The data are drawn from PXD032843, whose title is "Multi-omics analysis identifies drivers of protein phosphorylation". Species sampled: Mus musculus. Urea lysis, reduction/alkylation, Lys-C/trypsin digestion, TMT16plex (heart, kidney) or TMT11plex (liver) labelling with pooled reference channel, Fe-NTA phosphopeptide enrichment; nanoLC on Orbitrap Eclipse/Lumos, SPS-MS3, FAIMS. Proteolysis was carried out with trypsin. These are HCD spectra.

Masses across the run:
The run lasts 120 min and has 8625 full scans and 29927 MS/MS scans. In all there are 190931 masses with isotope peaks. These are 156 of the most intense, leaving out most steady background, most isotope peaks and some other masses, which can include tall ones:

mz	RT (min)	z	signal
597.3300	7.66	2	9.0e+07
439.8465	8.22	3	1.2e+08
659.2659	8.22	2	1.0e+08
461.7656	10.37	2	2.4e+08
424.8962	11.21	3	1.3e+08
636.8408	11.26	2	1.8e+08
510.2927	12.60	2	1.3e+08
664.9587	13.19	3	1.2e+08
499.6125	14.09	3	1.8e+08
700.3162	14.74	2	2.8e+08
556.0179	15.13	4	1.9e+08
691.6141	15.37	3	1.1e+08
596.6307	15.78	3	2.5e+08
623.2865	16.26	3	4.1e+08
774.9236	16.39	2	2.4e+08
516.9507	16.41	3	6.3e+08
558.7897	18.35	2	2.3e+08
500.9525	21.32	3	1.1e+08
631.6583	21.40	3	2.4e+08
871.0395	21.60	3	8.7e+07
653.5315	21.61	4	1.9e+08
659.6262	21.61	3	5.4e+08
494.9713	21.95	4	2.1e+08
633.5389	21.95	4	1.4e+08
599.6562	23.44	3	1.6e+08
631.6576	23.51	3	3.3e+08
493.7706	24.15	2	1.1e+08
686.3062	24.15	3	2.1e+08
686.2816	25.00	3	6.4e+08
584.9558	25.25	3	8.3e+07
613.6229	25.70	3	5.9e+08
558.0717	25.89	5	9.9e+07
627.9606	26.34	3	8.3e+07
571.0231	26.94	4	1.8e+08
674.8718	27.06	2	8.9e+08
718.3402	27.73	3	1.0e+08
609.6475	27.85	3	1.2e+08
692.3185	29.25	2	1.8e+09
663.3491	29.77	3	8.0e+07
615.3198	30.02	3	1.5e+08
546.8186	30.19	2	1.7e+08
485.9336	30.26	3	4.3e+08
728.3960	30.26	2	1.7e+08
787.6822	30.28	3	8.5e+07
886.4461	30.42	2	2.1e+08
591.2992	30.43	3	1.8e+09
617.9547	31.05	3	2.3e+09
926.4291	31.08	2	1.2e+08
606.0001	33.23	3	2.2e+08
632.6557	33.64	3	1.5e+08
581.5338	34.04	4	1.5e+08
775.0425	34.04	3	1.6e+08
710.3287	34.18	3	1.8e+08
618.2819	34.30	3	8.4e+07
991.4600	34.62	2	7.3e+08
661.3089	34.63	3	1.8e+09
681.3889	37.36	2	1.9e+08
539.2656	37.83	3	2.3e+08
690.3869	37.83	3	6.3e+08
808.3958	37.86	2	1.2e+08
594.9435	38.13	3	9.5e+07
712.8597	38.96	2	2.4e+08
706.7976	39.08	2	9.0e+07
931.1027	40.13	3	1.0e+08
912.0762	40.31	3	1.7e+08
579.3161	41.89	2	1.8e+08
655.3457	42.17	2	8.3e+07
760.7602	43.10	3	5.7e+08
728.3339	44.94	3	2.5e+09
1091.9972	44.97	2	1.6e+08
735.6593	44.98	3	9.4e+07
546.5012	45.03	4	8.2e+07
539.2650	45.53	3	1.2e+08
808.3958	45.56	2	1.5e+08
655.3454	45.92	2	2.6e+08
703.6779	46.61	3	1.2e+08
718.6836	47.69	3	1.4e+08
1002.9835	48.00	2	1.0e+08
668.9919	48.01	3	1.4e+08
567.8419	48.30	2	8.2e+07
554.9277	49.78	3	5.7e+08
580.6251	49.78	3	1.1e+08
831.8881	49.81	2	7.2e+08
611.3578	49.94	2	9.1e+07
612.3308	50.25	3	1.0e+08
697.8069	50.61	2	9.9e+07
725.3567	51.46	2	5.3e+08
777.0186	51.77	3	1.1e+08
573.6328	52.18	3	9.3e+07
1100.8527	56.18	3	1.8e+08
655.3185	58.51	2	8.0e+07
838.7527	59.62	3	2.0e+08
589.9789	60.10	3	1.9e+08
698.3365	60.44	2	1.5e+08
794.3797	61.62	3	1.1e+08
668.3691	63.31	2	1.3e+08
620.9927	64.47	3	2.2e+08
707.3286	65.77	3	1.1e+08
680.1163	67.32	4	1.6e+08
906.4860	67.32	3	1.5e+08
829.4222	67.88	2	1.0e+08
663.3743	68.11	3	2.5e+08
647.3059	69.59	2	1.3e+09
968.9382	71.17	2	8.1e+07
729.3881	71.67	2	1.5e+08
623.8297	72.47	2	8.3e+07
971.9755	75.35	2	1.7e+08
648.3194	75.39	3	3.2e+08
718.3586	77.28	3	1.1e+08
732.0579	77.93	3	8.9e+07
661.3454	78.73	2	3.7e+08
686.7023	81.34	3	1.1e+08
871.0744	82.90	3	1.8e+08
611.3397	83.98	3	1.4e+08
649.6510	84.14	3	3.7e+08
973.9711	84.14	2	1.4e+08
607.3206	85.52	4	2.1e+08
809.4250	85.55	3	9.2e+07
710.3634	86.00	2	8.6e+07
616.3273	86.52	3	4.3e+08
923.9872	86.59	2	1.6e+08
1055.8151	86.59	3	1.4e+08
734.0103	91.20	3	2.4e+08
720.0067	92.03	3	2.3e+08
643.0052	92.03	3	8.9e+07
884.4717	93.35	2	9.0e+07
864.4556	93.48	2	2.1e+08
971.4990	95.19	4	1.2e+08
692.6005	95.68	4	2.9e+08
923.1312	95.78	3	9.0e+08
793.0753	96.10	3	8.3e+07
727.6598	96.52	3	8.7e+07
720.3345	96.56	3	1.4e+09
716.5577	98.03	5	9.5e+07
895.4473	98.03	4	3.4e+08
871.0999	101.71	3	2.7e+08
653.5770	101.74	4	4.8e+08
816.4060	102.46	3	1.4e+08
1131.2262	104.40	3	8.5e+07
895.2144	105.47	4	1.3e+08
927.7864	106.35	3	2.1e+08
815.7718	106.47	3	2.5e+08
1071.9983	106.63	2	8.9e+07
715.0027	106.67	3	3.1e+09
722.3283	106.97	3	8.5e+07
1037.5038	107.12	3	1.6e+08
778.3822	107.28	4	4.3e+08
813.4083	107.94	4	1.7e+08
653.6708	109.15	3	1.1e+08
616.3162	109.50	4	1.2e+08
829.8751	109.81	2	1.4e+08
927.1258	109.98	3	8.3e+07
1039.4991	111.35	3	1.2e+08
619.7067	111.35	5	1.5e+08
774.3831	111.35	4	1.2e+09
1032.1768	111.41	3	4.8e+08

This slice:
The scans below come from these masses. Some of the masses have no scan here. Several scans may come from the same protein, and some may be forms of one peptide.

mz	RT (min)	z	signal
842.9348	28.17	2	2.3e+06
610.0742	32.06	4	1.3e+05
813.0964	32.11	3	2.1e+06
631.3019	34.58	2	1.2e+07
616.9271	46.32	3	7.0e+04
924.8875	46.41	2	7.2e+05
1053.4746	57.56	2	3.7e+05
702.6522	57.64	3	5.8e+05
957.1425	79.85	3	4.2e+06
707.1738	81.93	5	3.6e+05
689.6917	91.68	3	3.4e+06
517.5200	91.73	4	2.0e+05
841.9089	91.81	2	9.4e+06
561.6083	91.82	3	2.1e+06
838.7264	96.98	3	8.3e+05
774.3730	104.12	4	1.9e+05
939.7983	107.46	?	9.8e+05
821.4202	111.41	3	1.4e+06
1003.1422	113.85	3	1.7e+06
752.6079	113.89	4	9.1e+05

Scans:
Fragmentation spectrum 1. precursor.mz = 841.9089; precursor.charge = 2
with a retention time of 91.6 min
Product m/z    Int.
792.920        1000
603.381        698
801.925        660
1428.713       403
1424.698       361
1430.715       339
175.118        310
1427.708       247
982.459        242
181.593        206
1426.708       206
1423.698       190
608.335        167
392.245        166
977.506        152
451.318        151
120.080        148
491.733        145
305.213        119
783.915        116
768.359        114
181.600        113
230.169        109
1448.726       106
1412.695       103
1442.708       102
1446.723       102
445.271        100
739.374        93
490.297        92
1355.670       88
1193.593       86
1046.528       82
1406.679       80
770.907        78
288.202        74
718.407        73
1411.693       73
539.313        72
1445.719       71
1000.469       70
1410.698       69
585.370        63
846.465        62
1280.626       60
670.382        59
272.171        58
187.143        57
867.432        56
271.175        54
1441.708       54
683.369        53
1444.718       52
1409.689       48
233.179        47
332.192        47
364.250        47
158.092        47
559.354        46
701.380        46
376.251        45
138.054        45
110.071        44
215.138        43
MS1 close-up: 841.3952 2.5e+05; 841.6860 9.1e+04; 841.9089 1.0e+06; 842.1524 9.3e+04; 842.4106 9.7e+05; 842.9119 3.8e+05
Peak assignments: y1+ = 175.12 | y2+ = 288.20 | y4+ = 490.30 | y5+ = 603.38 | y6+ = 718.41 | y7+ = 846.47 | y8+ = 977.51 | b1+ = 392.25 | b2+ = 539.31 | y1-NH3+ = 158.09 | y2-NH3+ = 271.18 | y5-H2O+ = 585.37 | y6-NH3+ = 701.38 | y9-H3PO4+ = 1046.53 | y10-H3PO4+ = 1193.59 | b3-H3PO4+ = 608.34 | b4-H3PO4+ = 739.37 | b5-H3PO4+ = 867.43 | b6-H3PO4+ = 982.46 | a1+ = 364.25 | precursor-H3PO4++ = 792.92 | internal LT-CO = 187.14 | internal LT = 215.14 | imm(F) = 120.08 | cleaved tag = 305.21
Putative peptide: (tmtpro)-SFS(ph)MQDLTTIR
Probability: 99%
From: Receptor expression-enhancing protein (Reep1, A0A1D5RLF1)

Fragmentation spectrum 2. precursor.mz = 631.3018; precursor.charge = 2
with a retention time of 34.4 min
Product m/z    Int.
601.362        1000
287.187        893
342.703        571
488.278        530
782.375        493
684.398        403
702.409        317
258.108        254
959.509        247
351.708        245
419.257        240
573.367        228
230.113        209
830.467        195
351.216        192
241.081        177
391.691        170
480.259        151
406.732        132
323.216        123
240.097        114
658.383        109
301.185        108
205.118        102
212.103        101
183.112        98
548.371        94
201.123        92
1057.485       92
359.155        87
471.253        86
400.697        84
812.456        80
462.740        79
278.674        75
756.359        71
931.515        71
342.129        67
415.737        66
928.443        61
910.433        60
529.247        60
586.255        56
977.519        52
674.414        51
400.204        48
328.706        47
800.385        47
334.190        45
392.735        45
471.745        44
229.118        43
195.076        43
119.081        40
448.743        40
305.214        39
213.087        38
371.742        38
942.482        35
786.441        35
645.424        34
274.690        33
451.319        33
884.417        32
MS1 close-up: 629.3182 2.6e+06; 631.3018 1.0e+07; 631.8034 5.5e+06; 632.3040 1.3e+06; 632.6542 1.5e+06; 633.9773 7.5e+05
Peak assignments: y2+ = 205.12 | b1+ = 419.26 | b2+ = 586.26 | b4+ = 800.39 | b5+ = 928.44 | b6+ = 1057.49 | b2-H3PO4+ = 488.28 | b3-H3PO4+ = 601.36 | b4-H3PO4+ = 702.41 | b4-H2O+ = 782.38 | b5-H3PO4+ = 830.47 | b5-H2O+ = 910.43 | b6-H3PO4+ = 959.51 | internal TQE = 359.16 | cleaved tag = 305.21
Putative peptide: (tmtpro)-NS(ph)LTQEVS
Probability: 99%
From: Complement component receptor 1-like protein (Cr1l, Q64735)

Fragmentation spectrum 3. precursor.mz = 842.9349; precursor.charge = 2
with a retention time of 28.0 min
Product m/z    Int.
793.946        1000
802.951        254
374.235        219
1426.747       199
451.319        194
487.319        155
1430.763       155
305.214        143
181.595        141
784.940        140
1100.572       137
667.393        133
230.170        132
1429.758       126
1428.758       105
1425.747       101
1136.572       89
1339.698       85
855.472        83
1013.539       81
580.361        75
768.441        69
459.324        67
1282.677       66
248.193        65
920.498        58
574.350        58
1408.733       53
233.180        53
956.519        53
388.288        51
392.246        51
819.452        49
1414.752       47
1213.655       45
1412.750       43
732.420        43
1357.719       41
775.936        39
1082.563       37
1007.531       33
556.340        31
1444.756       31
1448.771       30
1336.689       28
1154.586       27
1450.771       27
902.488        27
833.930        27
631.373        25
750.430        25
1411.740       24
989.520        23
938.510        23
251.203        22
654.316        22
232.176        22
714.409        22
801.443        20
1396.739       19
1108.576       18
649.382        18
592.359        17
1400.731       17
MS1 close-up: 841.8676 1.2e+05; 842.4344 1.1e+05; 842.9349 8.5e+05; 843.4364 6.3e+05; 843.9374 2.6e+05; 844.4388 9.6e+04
Peak assignments: y1+ = 451.32 | y2+ = 580.36 | y3+ = 667.39 | y4+ = 768.44 | y5+ = 855.47 | y6+ = 956.52 | y7+ = 1013.54 | y8+ = 1100.57 | y9+ = 1213.66 | y3-H2O+ = 649.38 | y4-H2O+ = 750.43 | y6-H2O+ = 938.51 | y8-H2O+ = 1082.56 | b2-H3PO4+ = 487.32 | b3-H3PO4+ = 574.35 | b3-H2O+ = 654.32 | b4-H3PO4+ = 631.37 | b5-H3PO4+ = 732.42 | b6-H3PO4+ = 819.45 | b7-H3PO4+ = 920.50 | b8-H3PO4+ = 1007.53 | b9-H3PO4+ = 1136.57 | precursor-H3PO4++ = 793.95 | precursor-H2O++ = 833.93 | cleaved tag = 305.21
Putative peptide: (tmtpro)-S(ph)ISGTSTSEK(tmtpro)
Probability: 99%
From: RAS protein activator like 2 (Rasal2, E9PW37)

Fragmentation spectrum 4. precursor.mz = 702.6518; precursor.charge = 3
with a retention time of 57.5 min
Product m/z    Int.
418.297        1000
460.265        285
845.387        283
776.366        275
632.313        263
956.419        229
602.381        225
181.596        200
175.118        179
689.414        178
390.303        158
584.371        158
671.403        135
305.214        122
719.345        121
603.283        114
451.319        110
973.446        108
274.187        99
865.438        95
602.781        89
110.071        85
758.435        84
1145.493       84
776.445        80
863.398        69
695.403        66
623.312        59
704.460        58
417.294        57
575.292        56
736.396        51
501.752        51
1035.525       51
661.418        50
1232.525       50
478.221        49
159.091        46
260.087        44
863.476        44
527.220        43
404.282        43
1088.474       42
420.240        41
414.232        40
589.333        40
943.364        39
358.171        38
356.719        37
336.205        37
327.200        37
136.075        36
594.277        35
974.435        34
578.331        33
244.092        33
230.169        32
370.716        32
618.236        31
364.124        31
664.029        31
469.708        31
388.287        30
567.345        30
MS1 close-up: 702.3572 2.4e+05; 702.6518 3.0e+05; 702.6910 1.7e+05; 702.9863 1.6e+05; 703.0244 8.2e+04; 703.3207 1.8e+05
Peak assignments: y1+ = 175.12 | y2+ = 274.19 | y3+ = 460.27 | y4+ = 575.29 | y5+ = 632.31 | y6+ = 719.35 | y7+ = 776.37 | y8+ = 943.36 | b1+ = 418.30 | b3+ = 602.38 | b4+ = 689.41 | b5+ = 776.45 | b6+ = 863.48 | b8+ = 1035.53 | y8-H3PO4+ = 845.39 | y9-H3PO4+ = 973.45 | y10-H3PO4+ = 1088.47 | y11-H3PO4+ = 1145.49 | y12-H3PO4+ = 1232.53 | b3-H2O+ = 584.37 | b4-H2O+ = 671.40 | b5-H2O+ = 758.44 | a1+ = 390.30 | a4+ = 661.42 | internal DQ = 244.09 | internal SGD = 260.09 | imm(W) = 159.09 | cleaved tag = 305.21
Putative peptide: (tmtpro)-LPSSSSGDQS(ph)GSGDWVR
Probability: 99%
From: Beta-sarcoglycan (Sgcb, P82349)

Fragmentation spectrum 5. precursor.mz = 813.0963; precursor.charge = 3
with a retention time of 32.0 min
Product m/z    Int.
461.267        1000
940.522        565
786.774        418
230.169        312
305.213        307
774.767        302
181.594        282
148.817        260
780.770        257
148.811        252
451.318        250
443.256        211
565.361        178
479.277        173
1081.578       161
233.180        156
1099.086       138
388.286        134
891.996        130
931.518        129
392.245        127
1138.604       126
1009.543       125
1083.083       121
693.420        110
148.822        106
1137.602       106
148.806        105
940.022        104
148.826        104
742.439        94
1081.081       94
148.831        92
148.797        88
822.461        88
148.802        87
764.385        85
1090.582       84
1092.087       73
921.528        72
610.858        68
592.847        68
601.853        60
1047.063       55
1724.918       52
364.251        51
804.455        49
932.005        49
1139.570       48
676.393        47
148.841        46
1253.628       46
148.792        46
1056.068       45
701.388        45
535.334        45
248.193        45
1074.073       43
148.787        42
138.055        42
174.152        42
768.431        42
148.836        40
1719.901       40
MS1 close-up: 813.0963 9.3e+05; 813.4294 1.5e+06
Peak assignments: y1+ = 451.32 | y2+ = 565.36 | y3+ = 693.42 | y4+ = 822.46 | y5+ = 921.53 | y5++ = 461.27 | y7+ = 1137.60 | y11++ = 940.02 | b1+ = 392.25 | y3-NH3+ = 676.39 | y4-H2O+ = 804.46 | b6-H3PO4++ = 601.85 | a1+ = 364.25 | internal PPK(tmtpro)D = 742.44 | cleaved tag = 305.21 | y7+ iso1 = 1138.60
Putative peptide: (tmtpro)-SS(ph)PPK(tmtpro)DSEVEQNK(tmtpro)
Probability: 85%
Competing matches: (tmtpro)-SSPPK(tmtpro)DS(ph)EVEQNK(tmtpro) 10%
From: Dystrobrevin alpha (Dtna, Q9D2N4)

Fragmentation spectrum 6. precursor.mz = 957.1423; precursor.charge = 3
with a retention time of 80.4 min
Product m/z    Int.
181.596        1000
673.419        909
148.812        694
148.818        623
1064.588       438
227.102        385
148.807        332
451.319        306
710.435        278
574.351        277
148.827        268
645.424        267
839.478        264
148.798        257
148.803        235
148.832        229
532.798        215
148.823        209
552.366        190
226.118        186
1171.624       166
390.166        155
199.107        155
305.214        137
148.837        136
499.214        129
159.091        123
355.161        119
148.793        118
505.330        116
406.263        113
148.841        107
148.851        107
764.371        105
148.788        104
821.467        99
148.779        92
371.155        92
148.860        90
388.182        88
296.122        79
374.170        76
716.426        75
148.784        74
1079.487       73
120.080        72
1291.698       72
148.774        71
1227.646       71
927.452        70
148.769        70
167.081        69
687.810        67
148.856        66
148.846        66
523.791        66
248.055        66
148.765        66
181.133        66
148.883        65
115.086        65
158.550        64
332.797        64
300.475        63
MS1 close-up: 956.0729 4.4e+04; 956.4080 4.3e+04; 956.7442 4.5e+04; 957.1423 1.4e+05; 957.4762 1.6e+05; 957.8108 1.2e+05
Peak assignments: y1+ = 451.32 | y2+ = 552.37 | y4+ = 710.44 | y5+ = 839.48 | y7+ = 1064.59 | y7++ = 532.80 | y8+ = 1227.65 | b1+ = 406.26 | b2+ = 505.33 | y5-H2O+ = 821.47 | y7-H2O++ = 523.79 | b3-H3PO4+ = 574.35 | b4-H3PO4+ = 673.42 | b9-H3PO4+ = 1171.62 | internal PQE = 355.16 | internal PSEG = 371.16 | internal FPE = 374.17 | internal PEY = 390.17 | internal PSEGQ = 499.21 | imm(F) = 120.08 | cleaved tag = 305.21
Putative peptide: (tmtpro)-TVS(ph)VPSEGQFPEYPQEGTTK(tmtpro)
Probability: 95%
From: RAS protein activator like 2 (Rasal2, E9PW37)

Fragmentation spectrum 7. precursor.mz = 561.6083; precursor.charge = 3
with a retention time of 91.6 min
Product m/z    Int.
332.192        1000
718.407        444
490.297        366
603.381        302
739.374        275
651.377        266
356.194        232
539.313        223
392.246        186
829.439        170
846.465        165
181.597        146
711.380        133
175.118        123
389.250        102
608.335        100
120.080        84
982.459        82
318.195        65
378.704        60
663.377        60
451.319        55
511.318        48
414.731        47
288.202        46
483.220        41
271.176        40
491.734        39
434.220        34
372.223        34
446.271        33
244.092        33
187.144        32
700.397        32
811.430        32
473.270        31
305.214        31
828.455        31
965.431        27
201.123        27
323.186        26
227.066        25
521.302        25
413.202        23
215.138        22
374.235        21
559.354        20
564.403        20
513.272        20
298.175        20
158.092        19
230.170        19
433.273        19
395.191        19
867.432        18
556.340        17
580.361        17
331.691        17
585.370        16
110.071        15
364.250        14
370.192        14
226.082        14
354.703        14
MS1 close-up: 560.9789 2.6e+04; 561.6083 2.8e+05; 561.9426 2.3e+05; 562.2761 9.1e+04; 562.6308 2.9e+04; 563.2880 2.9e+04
Same neutral mass as scan 1, at another charge and at about the same time. Shared peaks include that scan's b1+, b2+, y1+, y2+, y4+, y5+, y6+ and y7+.
Peak assignments: y1+ = 175.12 | y2+ = 288.20 | y3+ = 389.25 | y4+ = 490.30 | y5+ = 603.38 | y6+ = 718.41 | y7+ = 846.47 | b1+ = 392.25 | b2+ = 539.31 | y1-NH3+ = 158.09 | y2-NH3+ = 271.18 | y3-NH3+ = 372.22 | y4-NH3+ = 473.27 | y5-H2O+ = 585.37 | y6-H2O+ = 700.40 | y7-H2O+ = 828.46 | y7-NH3+ = 829.44 | y7-H2O++ = 414.73 | b2-H2O+ = 521.30 | b3-H3PO4+ = 608.34 | b4-H3PO4+ = 739.37 | b5-H3PO4+ = 867.43 | b6-H3PO4+ = 982.46 | a1+ = 364.25 | a2+ = 511.32 | internal LT-CO = 187.14 | internal LT = 215.14 | internal QD = 244.09 | imm(F) = 120.08 | cleaved tag = 305.21
Putative peptide: (tmtpro)-SFS(ph)MQDLTTIR
Probability: 99%
From: Receptor expression-enhancing protein (Reep1, A0A1D5RLF1)

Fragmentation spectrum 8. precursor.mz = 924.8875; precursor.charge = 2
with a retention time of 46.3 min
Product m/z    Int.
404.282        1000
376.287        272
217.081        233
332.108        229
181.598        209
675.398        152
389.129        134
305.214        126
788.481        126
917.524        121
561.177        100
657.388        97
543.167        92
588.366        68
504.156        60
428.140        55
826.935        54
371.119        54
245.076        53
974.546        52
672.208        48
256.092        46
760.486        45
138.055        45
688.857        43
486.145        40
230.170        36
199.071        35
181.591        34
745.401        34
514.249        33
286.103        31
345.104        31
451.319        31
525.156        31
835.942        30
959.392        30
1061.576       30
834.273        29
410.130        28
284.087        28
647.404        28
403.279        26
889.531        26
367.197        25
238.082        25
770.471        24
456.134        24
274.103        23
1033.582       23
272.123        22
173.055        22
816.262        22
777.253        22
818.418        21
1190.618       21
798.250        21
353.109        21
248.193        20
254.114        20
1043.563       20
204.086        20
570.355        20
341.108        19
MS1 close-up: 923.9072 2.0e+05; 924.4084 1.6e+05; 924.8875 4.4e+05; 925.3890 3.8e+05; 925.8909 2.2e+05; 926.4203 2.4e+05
Peak assignments: b1+ = 404.28 | b3+ = 588.37 | b4+ = 675.40 | b5+ = 788.48 | b6+ = 917.52 | b7+ = 974.55 | b8+ = 1061.58 | b9+ = 1190.62 | y2-H3PO4+ = 217.08 | y3-H3PO4+ = 332.11 | y4-H3PO4+ = 389.13 | y5-H3PO4+ = 504.16 | y6-H3PO4+ = 561.18 | y8-H3PO4+ = 777.25 | y9-H3PO4+ = 834.27 | b3-H2O+ = 570.36 | b4-H2O+ = 657.39 | b5-H2O+ = 770.47 | b8-H2O+ = 1043.56 | a1+ = 376.29 | a4+ = 647.40 | a5+ = 760.49 | a6+ = 889.53 | a8+ = 1033.58 | internal GD = 173.06 | internal PSS-H2O = 254.11 | internal EGS-H2O = 256.09 | internal PSS = 272.12 | internal EGS = 274.10 | internal GDGD = 345.10 | internal PSSLE = 514.25 | cleaved tag = 305.21
Putative peptide: (tmtpro)-VPSSLEGSEGDGDT(ph)D
Probability: 99%
From: Pseudouridylate synthase 1 homolog (Pus1, Q9WU56)

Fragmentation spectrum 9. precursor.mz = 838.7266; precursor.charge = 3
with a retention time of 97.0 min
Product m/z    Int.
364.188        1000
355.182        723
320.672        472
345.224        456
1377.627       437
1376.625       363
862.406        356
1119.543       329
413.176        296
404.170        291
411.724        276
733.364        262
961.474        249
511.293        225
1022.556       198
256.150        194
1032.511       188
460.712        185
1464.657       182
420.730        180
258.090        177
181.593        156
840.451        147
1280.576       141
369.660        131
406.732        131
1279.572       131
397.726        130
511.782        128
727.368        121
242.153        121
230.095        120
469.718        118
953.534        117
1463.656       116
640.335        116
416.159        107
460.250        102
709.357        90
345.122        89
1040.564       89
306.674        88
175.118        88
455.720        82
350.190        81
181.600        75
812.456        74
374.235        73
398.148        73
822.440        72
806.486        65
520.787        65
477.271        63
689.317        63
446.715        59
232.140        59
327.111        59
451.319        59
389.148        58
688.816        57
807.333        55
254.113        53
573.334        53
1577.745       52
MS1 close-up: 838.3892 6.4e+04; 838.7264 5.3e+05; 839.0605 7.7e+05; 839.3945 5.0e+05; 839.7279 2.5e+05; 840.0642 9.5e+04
Peak assignments: y1+ = 175.12 | y2+ = 232.14 | y3+ = 345.22 | y4+ = 460.25 | y5+ = 573.33 | y6+ = 733.36 | y7+ = 862.41 | y8+ = 961.47 | y9+ = 1032.51 | y10+ = 1119.54 | y11+ = 1279.57 | y12+ = 1376.63 | y12++ = 688.82 | y13+ = 1463.66 | b3++ = 369.66 | b4++ = 413.18 | b5++ = 469.72 | b2-H3PO4+ = 511.29 | b2-H3PO4++ = 256.15 | b3-H3PO4+ = 640.34 | b3-H3PO4++ = 320.67 | b4-H3PO4+ = 727.37 | b4-H2O+ = 807.33 | b4-H3PO4++ = 364.19 | b4-H2O++ = 404.17 | b5-H3PO4+ = 840.45 | b5-H3PO4++ = 420.73 | b5-H2O++ = 460.71 | b6-H3PO4+ = 953.53 | b6-H3PO4++ = 477.27 | b7-H3PO4+ = 1040.56 | b7-H3PO4++ = 520.79 | b9-H2O+ = 1377.63 | b9-H2O++ = 689.32 | b10-H2O+ = 1464.66 | internal PC(cam)-CO = 230.10 | internal PC(cam) = 258.09 | internal SPC(cam)-H2O = 327.11 | internal SPC(cam) = 345.12 | internal VEC(cam) = 389.15 | internal PC(cam)SA = 416.16 | y11+ iso1 = 1280.58
Putative peptide: (tmtpro)-S(ph)HESLLSPC(cam)SAVEC(cam)LDLGR
Probability: 99%
From: RAS protein activator like 2 (Rasal2, E9PW37)

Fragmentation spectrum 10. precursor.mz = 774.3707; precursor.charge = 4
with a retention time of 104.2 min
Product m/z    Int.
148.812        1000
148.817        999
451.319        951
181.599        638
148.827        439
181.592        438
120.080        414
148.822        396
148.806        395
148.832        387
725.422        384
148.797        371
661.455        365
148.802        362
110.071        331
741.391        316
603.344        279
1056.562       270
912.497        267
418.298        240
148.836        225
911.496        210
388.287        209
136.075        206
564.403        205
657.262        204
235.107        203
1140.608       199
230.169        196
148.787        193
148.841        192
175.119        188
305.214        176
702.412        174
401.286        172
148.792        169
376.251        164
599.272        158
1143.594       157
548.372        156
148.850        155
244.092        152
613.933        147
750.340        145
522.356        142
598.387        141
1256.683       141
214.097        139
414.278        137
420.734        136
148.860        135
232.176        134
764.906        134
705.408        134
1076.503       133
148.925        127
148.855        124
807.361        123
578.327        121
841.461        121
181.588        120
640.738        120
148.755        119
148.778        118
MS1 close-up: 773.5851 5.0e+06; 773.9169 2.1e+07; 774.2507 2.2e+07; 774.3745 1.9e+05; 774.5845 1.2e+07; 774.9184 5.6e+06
Peak assignments: y1+ = 175.12 | y3+ = 401.29 | y5+ = 603.34 | y6+ = 702.41 | y9+ = 1056.56 | y10+ = 1143.59 | y11+ = 1256.68 | b8++ = 657.26 | b10-H3PO4++ = 750.34 | a1+ = 414.28 | imm(H) = 110.07 | imm(F) = 120.08 | cleaved tag = 305.21
Putative peptide: (tmtpro)-HTS(ph)TEEEDFHLQLSPEQVSDLLR
Probability: 40%
Competing matches: (tmtpro)-HT(ph)STEEEDFHLQLSPEQVSDLLR 30%; (tmtpro)-HTST(ph)EEEDFHLQLSPEQVSDLLR 15%
From: [Pyruvate dehydrogenase [acetyl-transferring]]-phosphatase 2, mitochondrial (Pdp2, Q504M2)

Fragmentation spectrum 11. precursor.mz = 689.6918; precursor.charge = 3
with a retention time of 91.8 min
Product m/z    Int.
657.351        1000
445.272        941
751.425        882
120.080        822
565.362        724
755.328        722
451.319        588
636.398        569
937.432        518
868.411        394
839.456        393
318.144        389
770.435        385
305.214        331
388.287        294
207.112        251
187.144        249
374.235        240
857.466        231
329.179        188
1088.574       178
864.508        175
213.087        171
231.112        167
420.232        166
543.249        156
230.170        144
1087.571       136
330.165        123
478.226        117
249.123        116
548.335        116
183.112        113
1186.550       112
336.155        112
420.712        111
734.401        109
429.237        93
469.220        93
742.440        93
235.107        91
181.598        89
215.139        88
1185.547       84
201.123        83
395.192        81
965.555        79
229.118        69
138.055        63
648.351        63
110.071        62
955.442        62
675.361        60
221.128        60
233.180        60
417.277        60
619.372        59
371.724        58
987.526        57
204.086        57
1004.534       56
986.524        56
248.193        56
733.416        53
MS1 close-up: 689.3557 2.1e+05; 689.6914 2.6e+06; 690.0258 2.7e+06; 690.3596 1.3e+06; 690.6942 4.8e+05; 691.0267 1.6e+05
Peak assignments: y1+ = 451.32 | y2+ = 565.36 | y3+ = 636.40 | y4+ = 751.43 | y5+ = 864.51 | y6+ = 965.56 | b2+ = 543.25 | b4+ = 755.33 | b5+ = 868.41 | b6+ = 955.44 | y2-NH3+ = 548.34 | y3-NH3+ = 619.37 | y4-H2O+ = 733.42 | y4-NH3+ = 734.40 | b2-H3PO4+ = 445.27 | b4-H3PO4+ = 657.35 | b5-H3PO4+ = 770.44 | b6-H3PO4+ = 857.47 | b6-H2O+ = 937.43 | b7-H3PO4+ = 1004.53 | b8-H2O+ = 1185.55 | internal IS-H2O = 183.11 | internal TI-CO = 187.14 | internal IS = 201.12 | internal SF-CO = 207.11 | internal PD = 213.09 | internal TI = 215.14 | internal FT-CO = 221.13 | internal DI = 229.12 | internal FT-H2O = 231.11 | internal SF = 235.11 | internal FT = 249.12 | internal SFT-H2O = 318.14 | internal TID = 330.17 | internal SFT = 336.16 | imm(F) = 120.08 | cleaved tag = 305.21 | b8-H2O+ iso1 = 1186.55
Putative peptide: (tmtpro)-S(ph)APDISFTIDANK(tmtpro)
Probability: 99%
From: Dystrobrevin alpha (Dtna, Q9D2N4)

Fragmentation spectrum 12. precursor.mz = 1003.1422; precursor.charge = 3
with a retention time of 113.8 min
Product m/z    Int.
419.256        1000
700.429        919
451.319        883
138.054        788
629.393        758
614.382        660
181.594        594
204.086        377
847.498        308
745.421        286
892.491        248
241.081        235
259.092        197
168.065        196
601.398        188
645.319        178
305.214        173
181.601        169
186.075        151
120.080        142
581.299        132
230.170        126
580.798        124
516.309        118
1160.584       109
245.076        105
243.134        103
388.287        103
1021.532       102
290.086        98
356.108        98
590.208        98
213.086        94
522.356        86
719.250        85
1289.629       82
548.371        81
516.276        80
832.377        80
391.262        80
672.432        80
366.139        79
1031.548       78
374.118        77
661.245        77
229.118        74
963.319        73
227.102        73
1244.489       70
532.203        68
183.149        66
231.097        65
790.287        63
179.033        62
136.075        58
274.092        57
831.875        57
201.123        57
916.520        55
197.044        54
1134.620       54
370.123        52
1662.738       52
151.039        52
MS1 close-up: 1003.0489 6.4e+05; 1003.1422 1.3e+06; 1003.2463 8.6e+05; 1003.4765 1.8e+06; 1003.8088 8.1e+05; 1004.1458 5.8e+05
Peak assignments: y1+ = 451.32 | y2+ = 614.38 | y3+ = 745.42 | y4+ = 892.49 | y5+ = 1021.53 | y6+ = 1134.62 | b1+ = 419.26 | b2+ = 516.31 | b3+ = 629.39 | b4+ = 700.43 | b5+ = 847.50 | b6-H3PO4+ = 916.52 | b7-H3PO4+ = 1031.55 | b8-H3PO4+ = 1160.58 | b9-H3PO4+ = 1289.63 | b12-H3PO4+ = 1662.74 | a1+ = 391.26 | a3+ = 601.40 | a4+ = 672.43 | internal DL-CO = 201.12 | internal DL = 229.12 | internal EE-CO = 231.10 | internal EE-H2O = 241.08 | internal LE = 243.13 | internal DE = 245.08 | internal EE = 259.09 | internal DEE-H2O = 356.11 | internal DEE = 374.12 | imm(F) = 120.08 | imm(Y) = 136.08 | cleaved tag = 305.21
Putative peptide: (tmtpro)-NPLAFS(ph)DEEEEDLLEFMYK(tmtpro)
Probability: 99%
From: Receptor expression-enhancing protein (Reep1, A0A1D5RLF1)

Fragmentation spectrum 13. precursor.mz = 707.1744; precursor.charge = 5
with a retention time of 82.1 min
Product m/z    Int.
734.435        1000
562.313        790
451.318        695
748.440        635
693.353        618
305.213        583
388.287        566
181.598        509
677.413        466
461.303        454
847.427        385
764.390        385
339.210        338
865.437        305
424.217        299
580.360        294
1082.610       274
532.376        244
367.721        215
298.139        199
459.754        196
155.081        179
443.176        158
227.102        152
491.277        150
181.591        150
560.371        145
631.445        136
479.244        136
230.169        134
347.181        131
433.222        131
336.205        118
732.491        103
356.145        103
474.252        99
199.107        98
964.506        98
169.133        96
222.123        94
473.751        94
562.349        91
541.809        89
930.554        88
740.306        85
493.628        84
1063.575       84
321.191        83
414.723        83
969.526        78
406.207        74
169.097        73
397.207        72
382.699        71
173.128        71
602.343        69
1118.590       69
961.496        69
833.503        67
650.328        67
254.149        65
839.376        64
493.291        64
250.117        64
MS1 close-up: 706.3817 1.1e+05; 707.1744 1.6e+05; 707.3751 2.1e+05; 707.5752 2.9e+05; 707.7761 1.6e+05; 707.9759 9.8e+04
Peak assignments: y1+ = 451.32 | y2+ = 580.36 | y3+ = 677.41 | y3++ = 339.21 | y4+ = 734.44 | y4++ = 367.72 | y5+ = 833.50 | y6+ = 930.55 | b2+ = 491.28 | b3+ = 562.31 | b4+ = 693.35 | b5+ = 764.39 | b6+ = 865.44 | b7+ = 964.51 | b8+ = 1063.58 | b9++ = 748.44 | b13++ = 969.53 | y2-H2O+ = 562.35 | b6-H2O+ = 847.43 | internal GP = 155.08 | internal PA = 169.10 | internal PE-CO = 199.11 | internal PE = 227.10 | internal PVG = 254.15 | internal PAE = 298.14 | internal PEE = 356.15 | internal PAEV = 397.21 | internal PEES = 443.18 | internal VK(tmtpro) = 532.38 | internal VVK(tmtpro) = 631.45 | internal TVVK(tmtpro) = 732.49 | cleaved tag = 305.21
Putative peptide: (tmtpro)-GEAMATVVK(tmtpro)PEESPAEVTS(ph)PVGPEK(tmtpro)
Probability: 65%
Competing matches: (tmtpro)-GEAMATVVK(tmtpro)PEES(ph)PAEVTSPVGPEK(tmtpro) 20%; (tmtpro)-GEAMATVVK(tmtpro)PEESPAEVT(ph)SPVGPEK(tmtpro) 10%
From: SR-related and CTD-associated factor 4 (Scaf4, Q7TSH6)

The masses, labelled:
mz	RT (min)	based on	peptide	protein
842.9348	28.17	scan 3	(tmtpro)-S(ph)ISGTSTSEK(tmtpro)	Rasal2
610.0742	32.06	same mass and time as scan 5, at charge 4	(tmtpro)-SS(ph)PPK(tmtpro)DSEVEQNK(tmtpro) (site uncertain)	Dtna
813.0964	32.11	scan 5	(tmtpro)-SS(ph)PPK(tmtpro)DSEVEQNK(tmtpro) (site uncertain)	Dtna
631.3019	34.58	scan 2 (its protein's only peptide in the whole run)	(tmtpro)-NS(ph)LTQEVS	Cr1l (rests on one peptide)
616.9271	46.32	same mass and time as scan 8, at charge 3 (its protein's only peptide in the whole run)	(tmtpro)-VPSSLEGSEGDGDT(ph)D	Pus1 (rests on one peptide)
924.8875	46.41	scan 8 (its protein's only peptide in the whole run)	(tmtpro)-VPSSLEGSEGDGDT(ph)D	Pus1 (rests on one peptide)
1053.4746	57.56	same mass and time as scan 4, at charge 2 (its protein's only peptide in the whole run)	(tmtpro)-LPSSSSGDQS(ph)GSGDWVR	Sgcb (rests on one peptide)
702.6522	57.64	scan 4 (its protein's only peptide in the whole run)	(tmtpro)-LPSSSSGDQS(ph)GSGDWVR	Sgcb (rests on one peptide)
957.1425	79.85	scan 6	(tmtpro)-TVS(ph)VPSEGQFPEYPQEGTTK(tmtpro)	Rasal2
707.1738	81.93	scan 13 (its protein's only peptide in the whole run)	(tmtpro)-GEAMATVVK(tmtpro)PEESPAEVTS(ph)PVGPEK(tmtpro) (site uncertain)	Scaf4 (rests on one peptide)
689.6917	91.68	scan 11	(tmtpro)-S(ph)APDISFTIDANK(tmtpro)	Dtna
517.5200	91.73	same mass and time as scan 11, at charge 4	(tmtpro)-S(ph)APDISFTIDANK(tmtpro)	Dtna
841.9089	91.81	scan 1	(tmtpro)-SFS(ph)MQDLTTIR	Reep1
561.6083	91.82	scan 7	(tmtpro)-SFS(ph)MQDLTTIR	Reep1
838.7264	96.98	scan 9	(tmtpro)-S(ph)HESLLSPC(cam)SAVEC(cam)LDLGR	Rasal2
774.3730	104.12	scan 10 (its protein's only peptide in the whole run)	(tmtpro)-HTS(ph)TEEEDFHLQLSPEQVSDLLR (site uncertain)	Pdp2 (rests on one peptide)
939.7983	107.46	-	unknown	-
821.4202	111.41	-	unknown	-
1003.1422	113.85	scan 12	(tmtpro)-NPLAFS(ph)DEEEEDLLEFMYK(tmtpro)	Reep1
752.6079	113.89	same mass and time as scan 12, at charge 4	(tmtpro)-NPLAFS(ph)DEEEEDLLEFMYK(tmtpro)	Reep1

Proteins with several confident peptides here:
- Scans 1, 7 and 12: 2 peptides of Receptor expression-enhancing protein (Reep1, A0A1D5RLF1). These scans cover residues 150-160 and 231-249 of its 284 residues.
- Scans 3, 6 and 9: 3 peptides of RAS protein activator like 2 (Rasal2, E9PW37). These scans cover residues 131-150, 163-172 and 236-254 of its 1286 residues.
- Scans 5 and 11: 2 peptides of Dystrobrevin alpha (Dtna, Q9D2N4). These scans cover residues 362-374 and 455-467 of its 746 residues.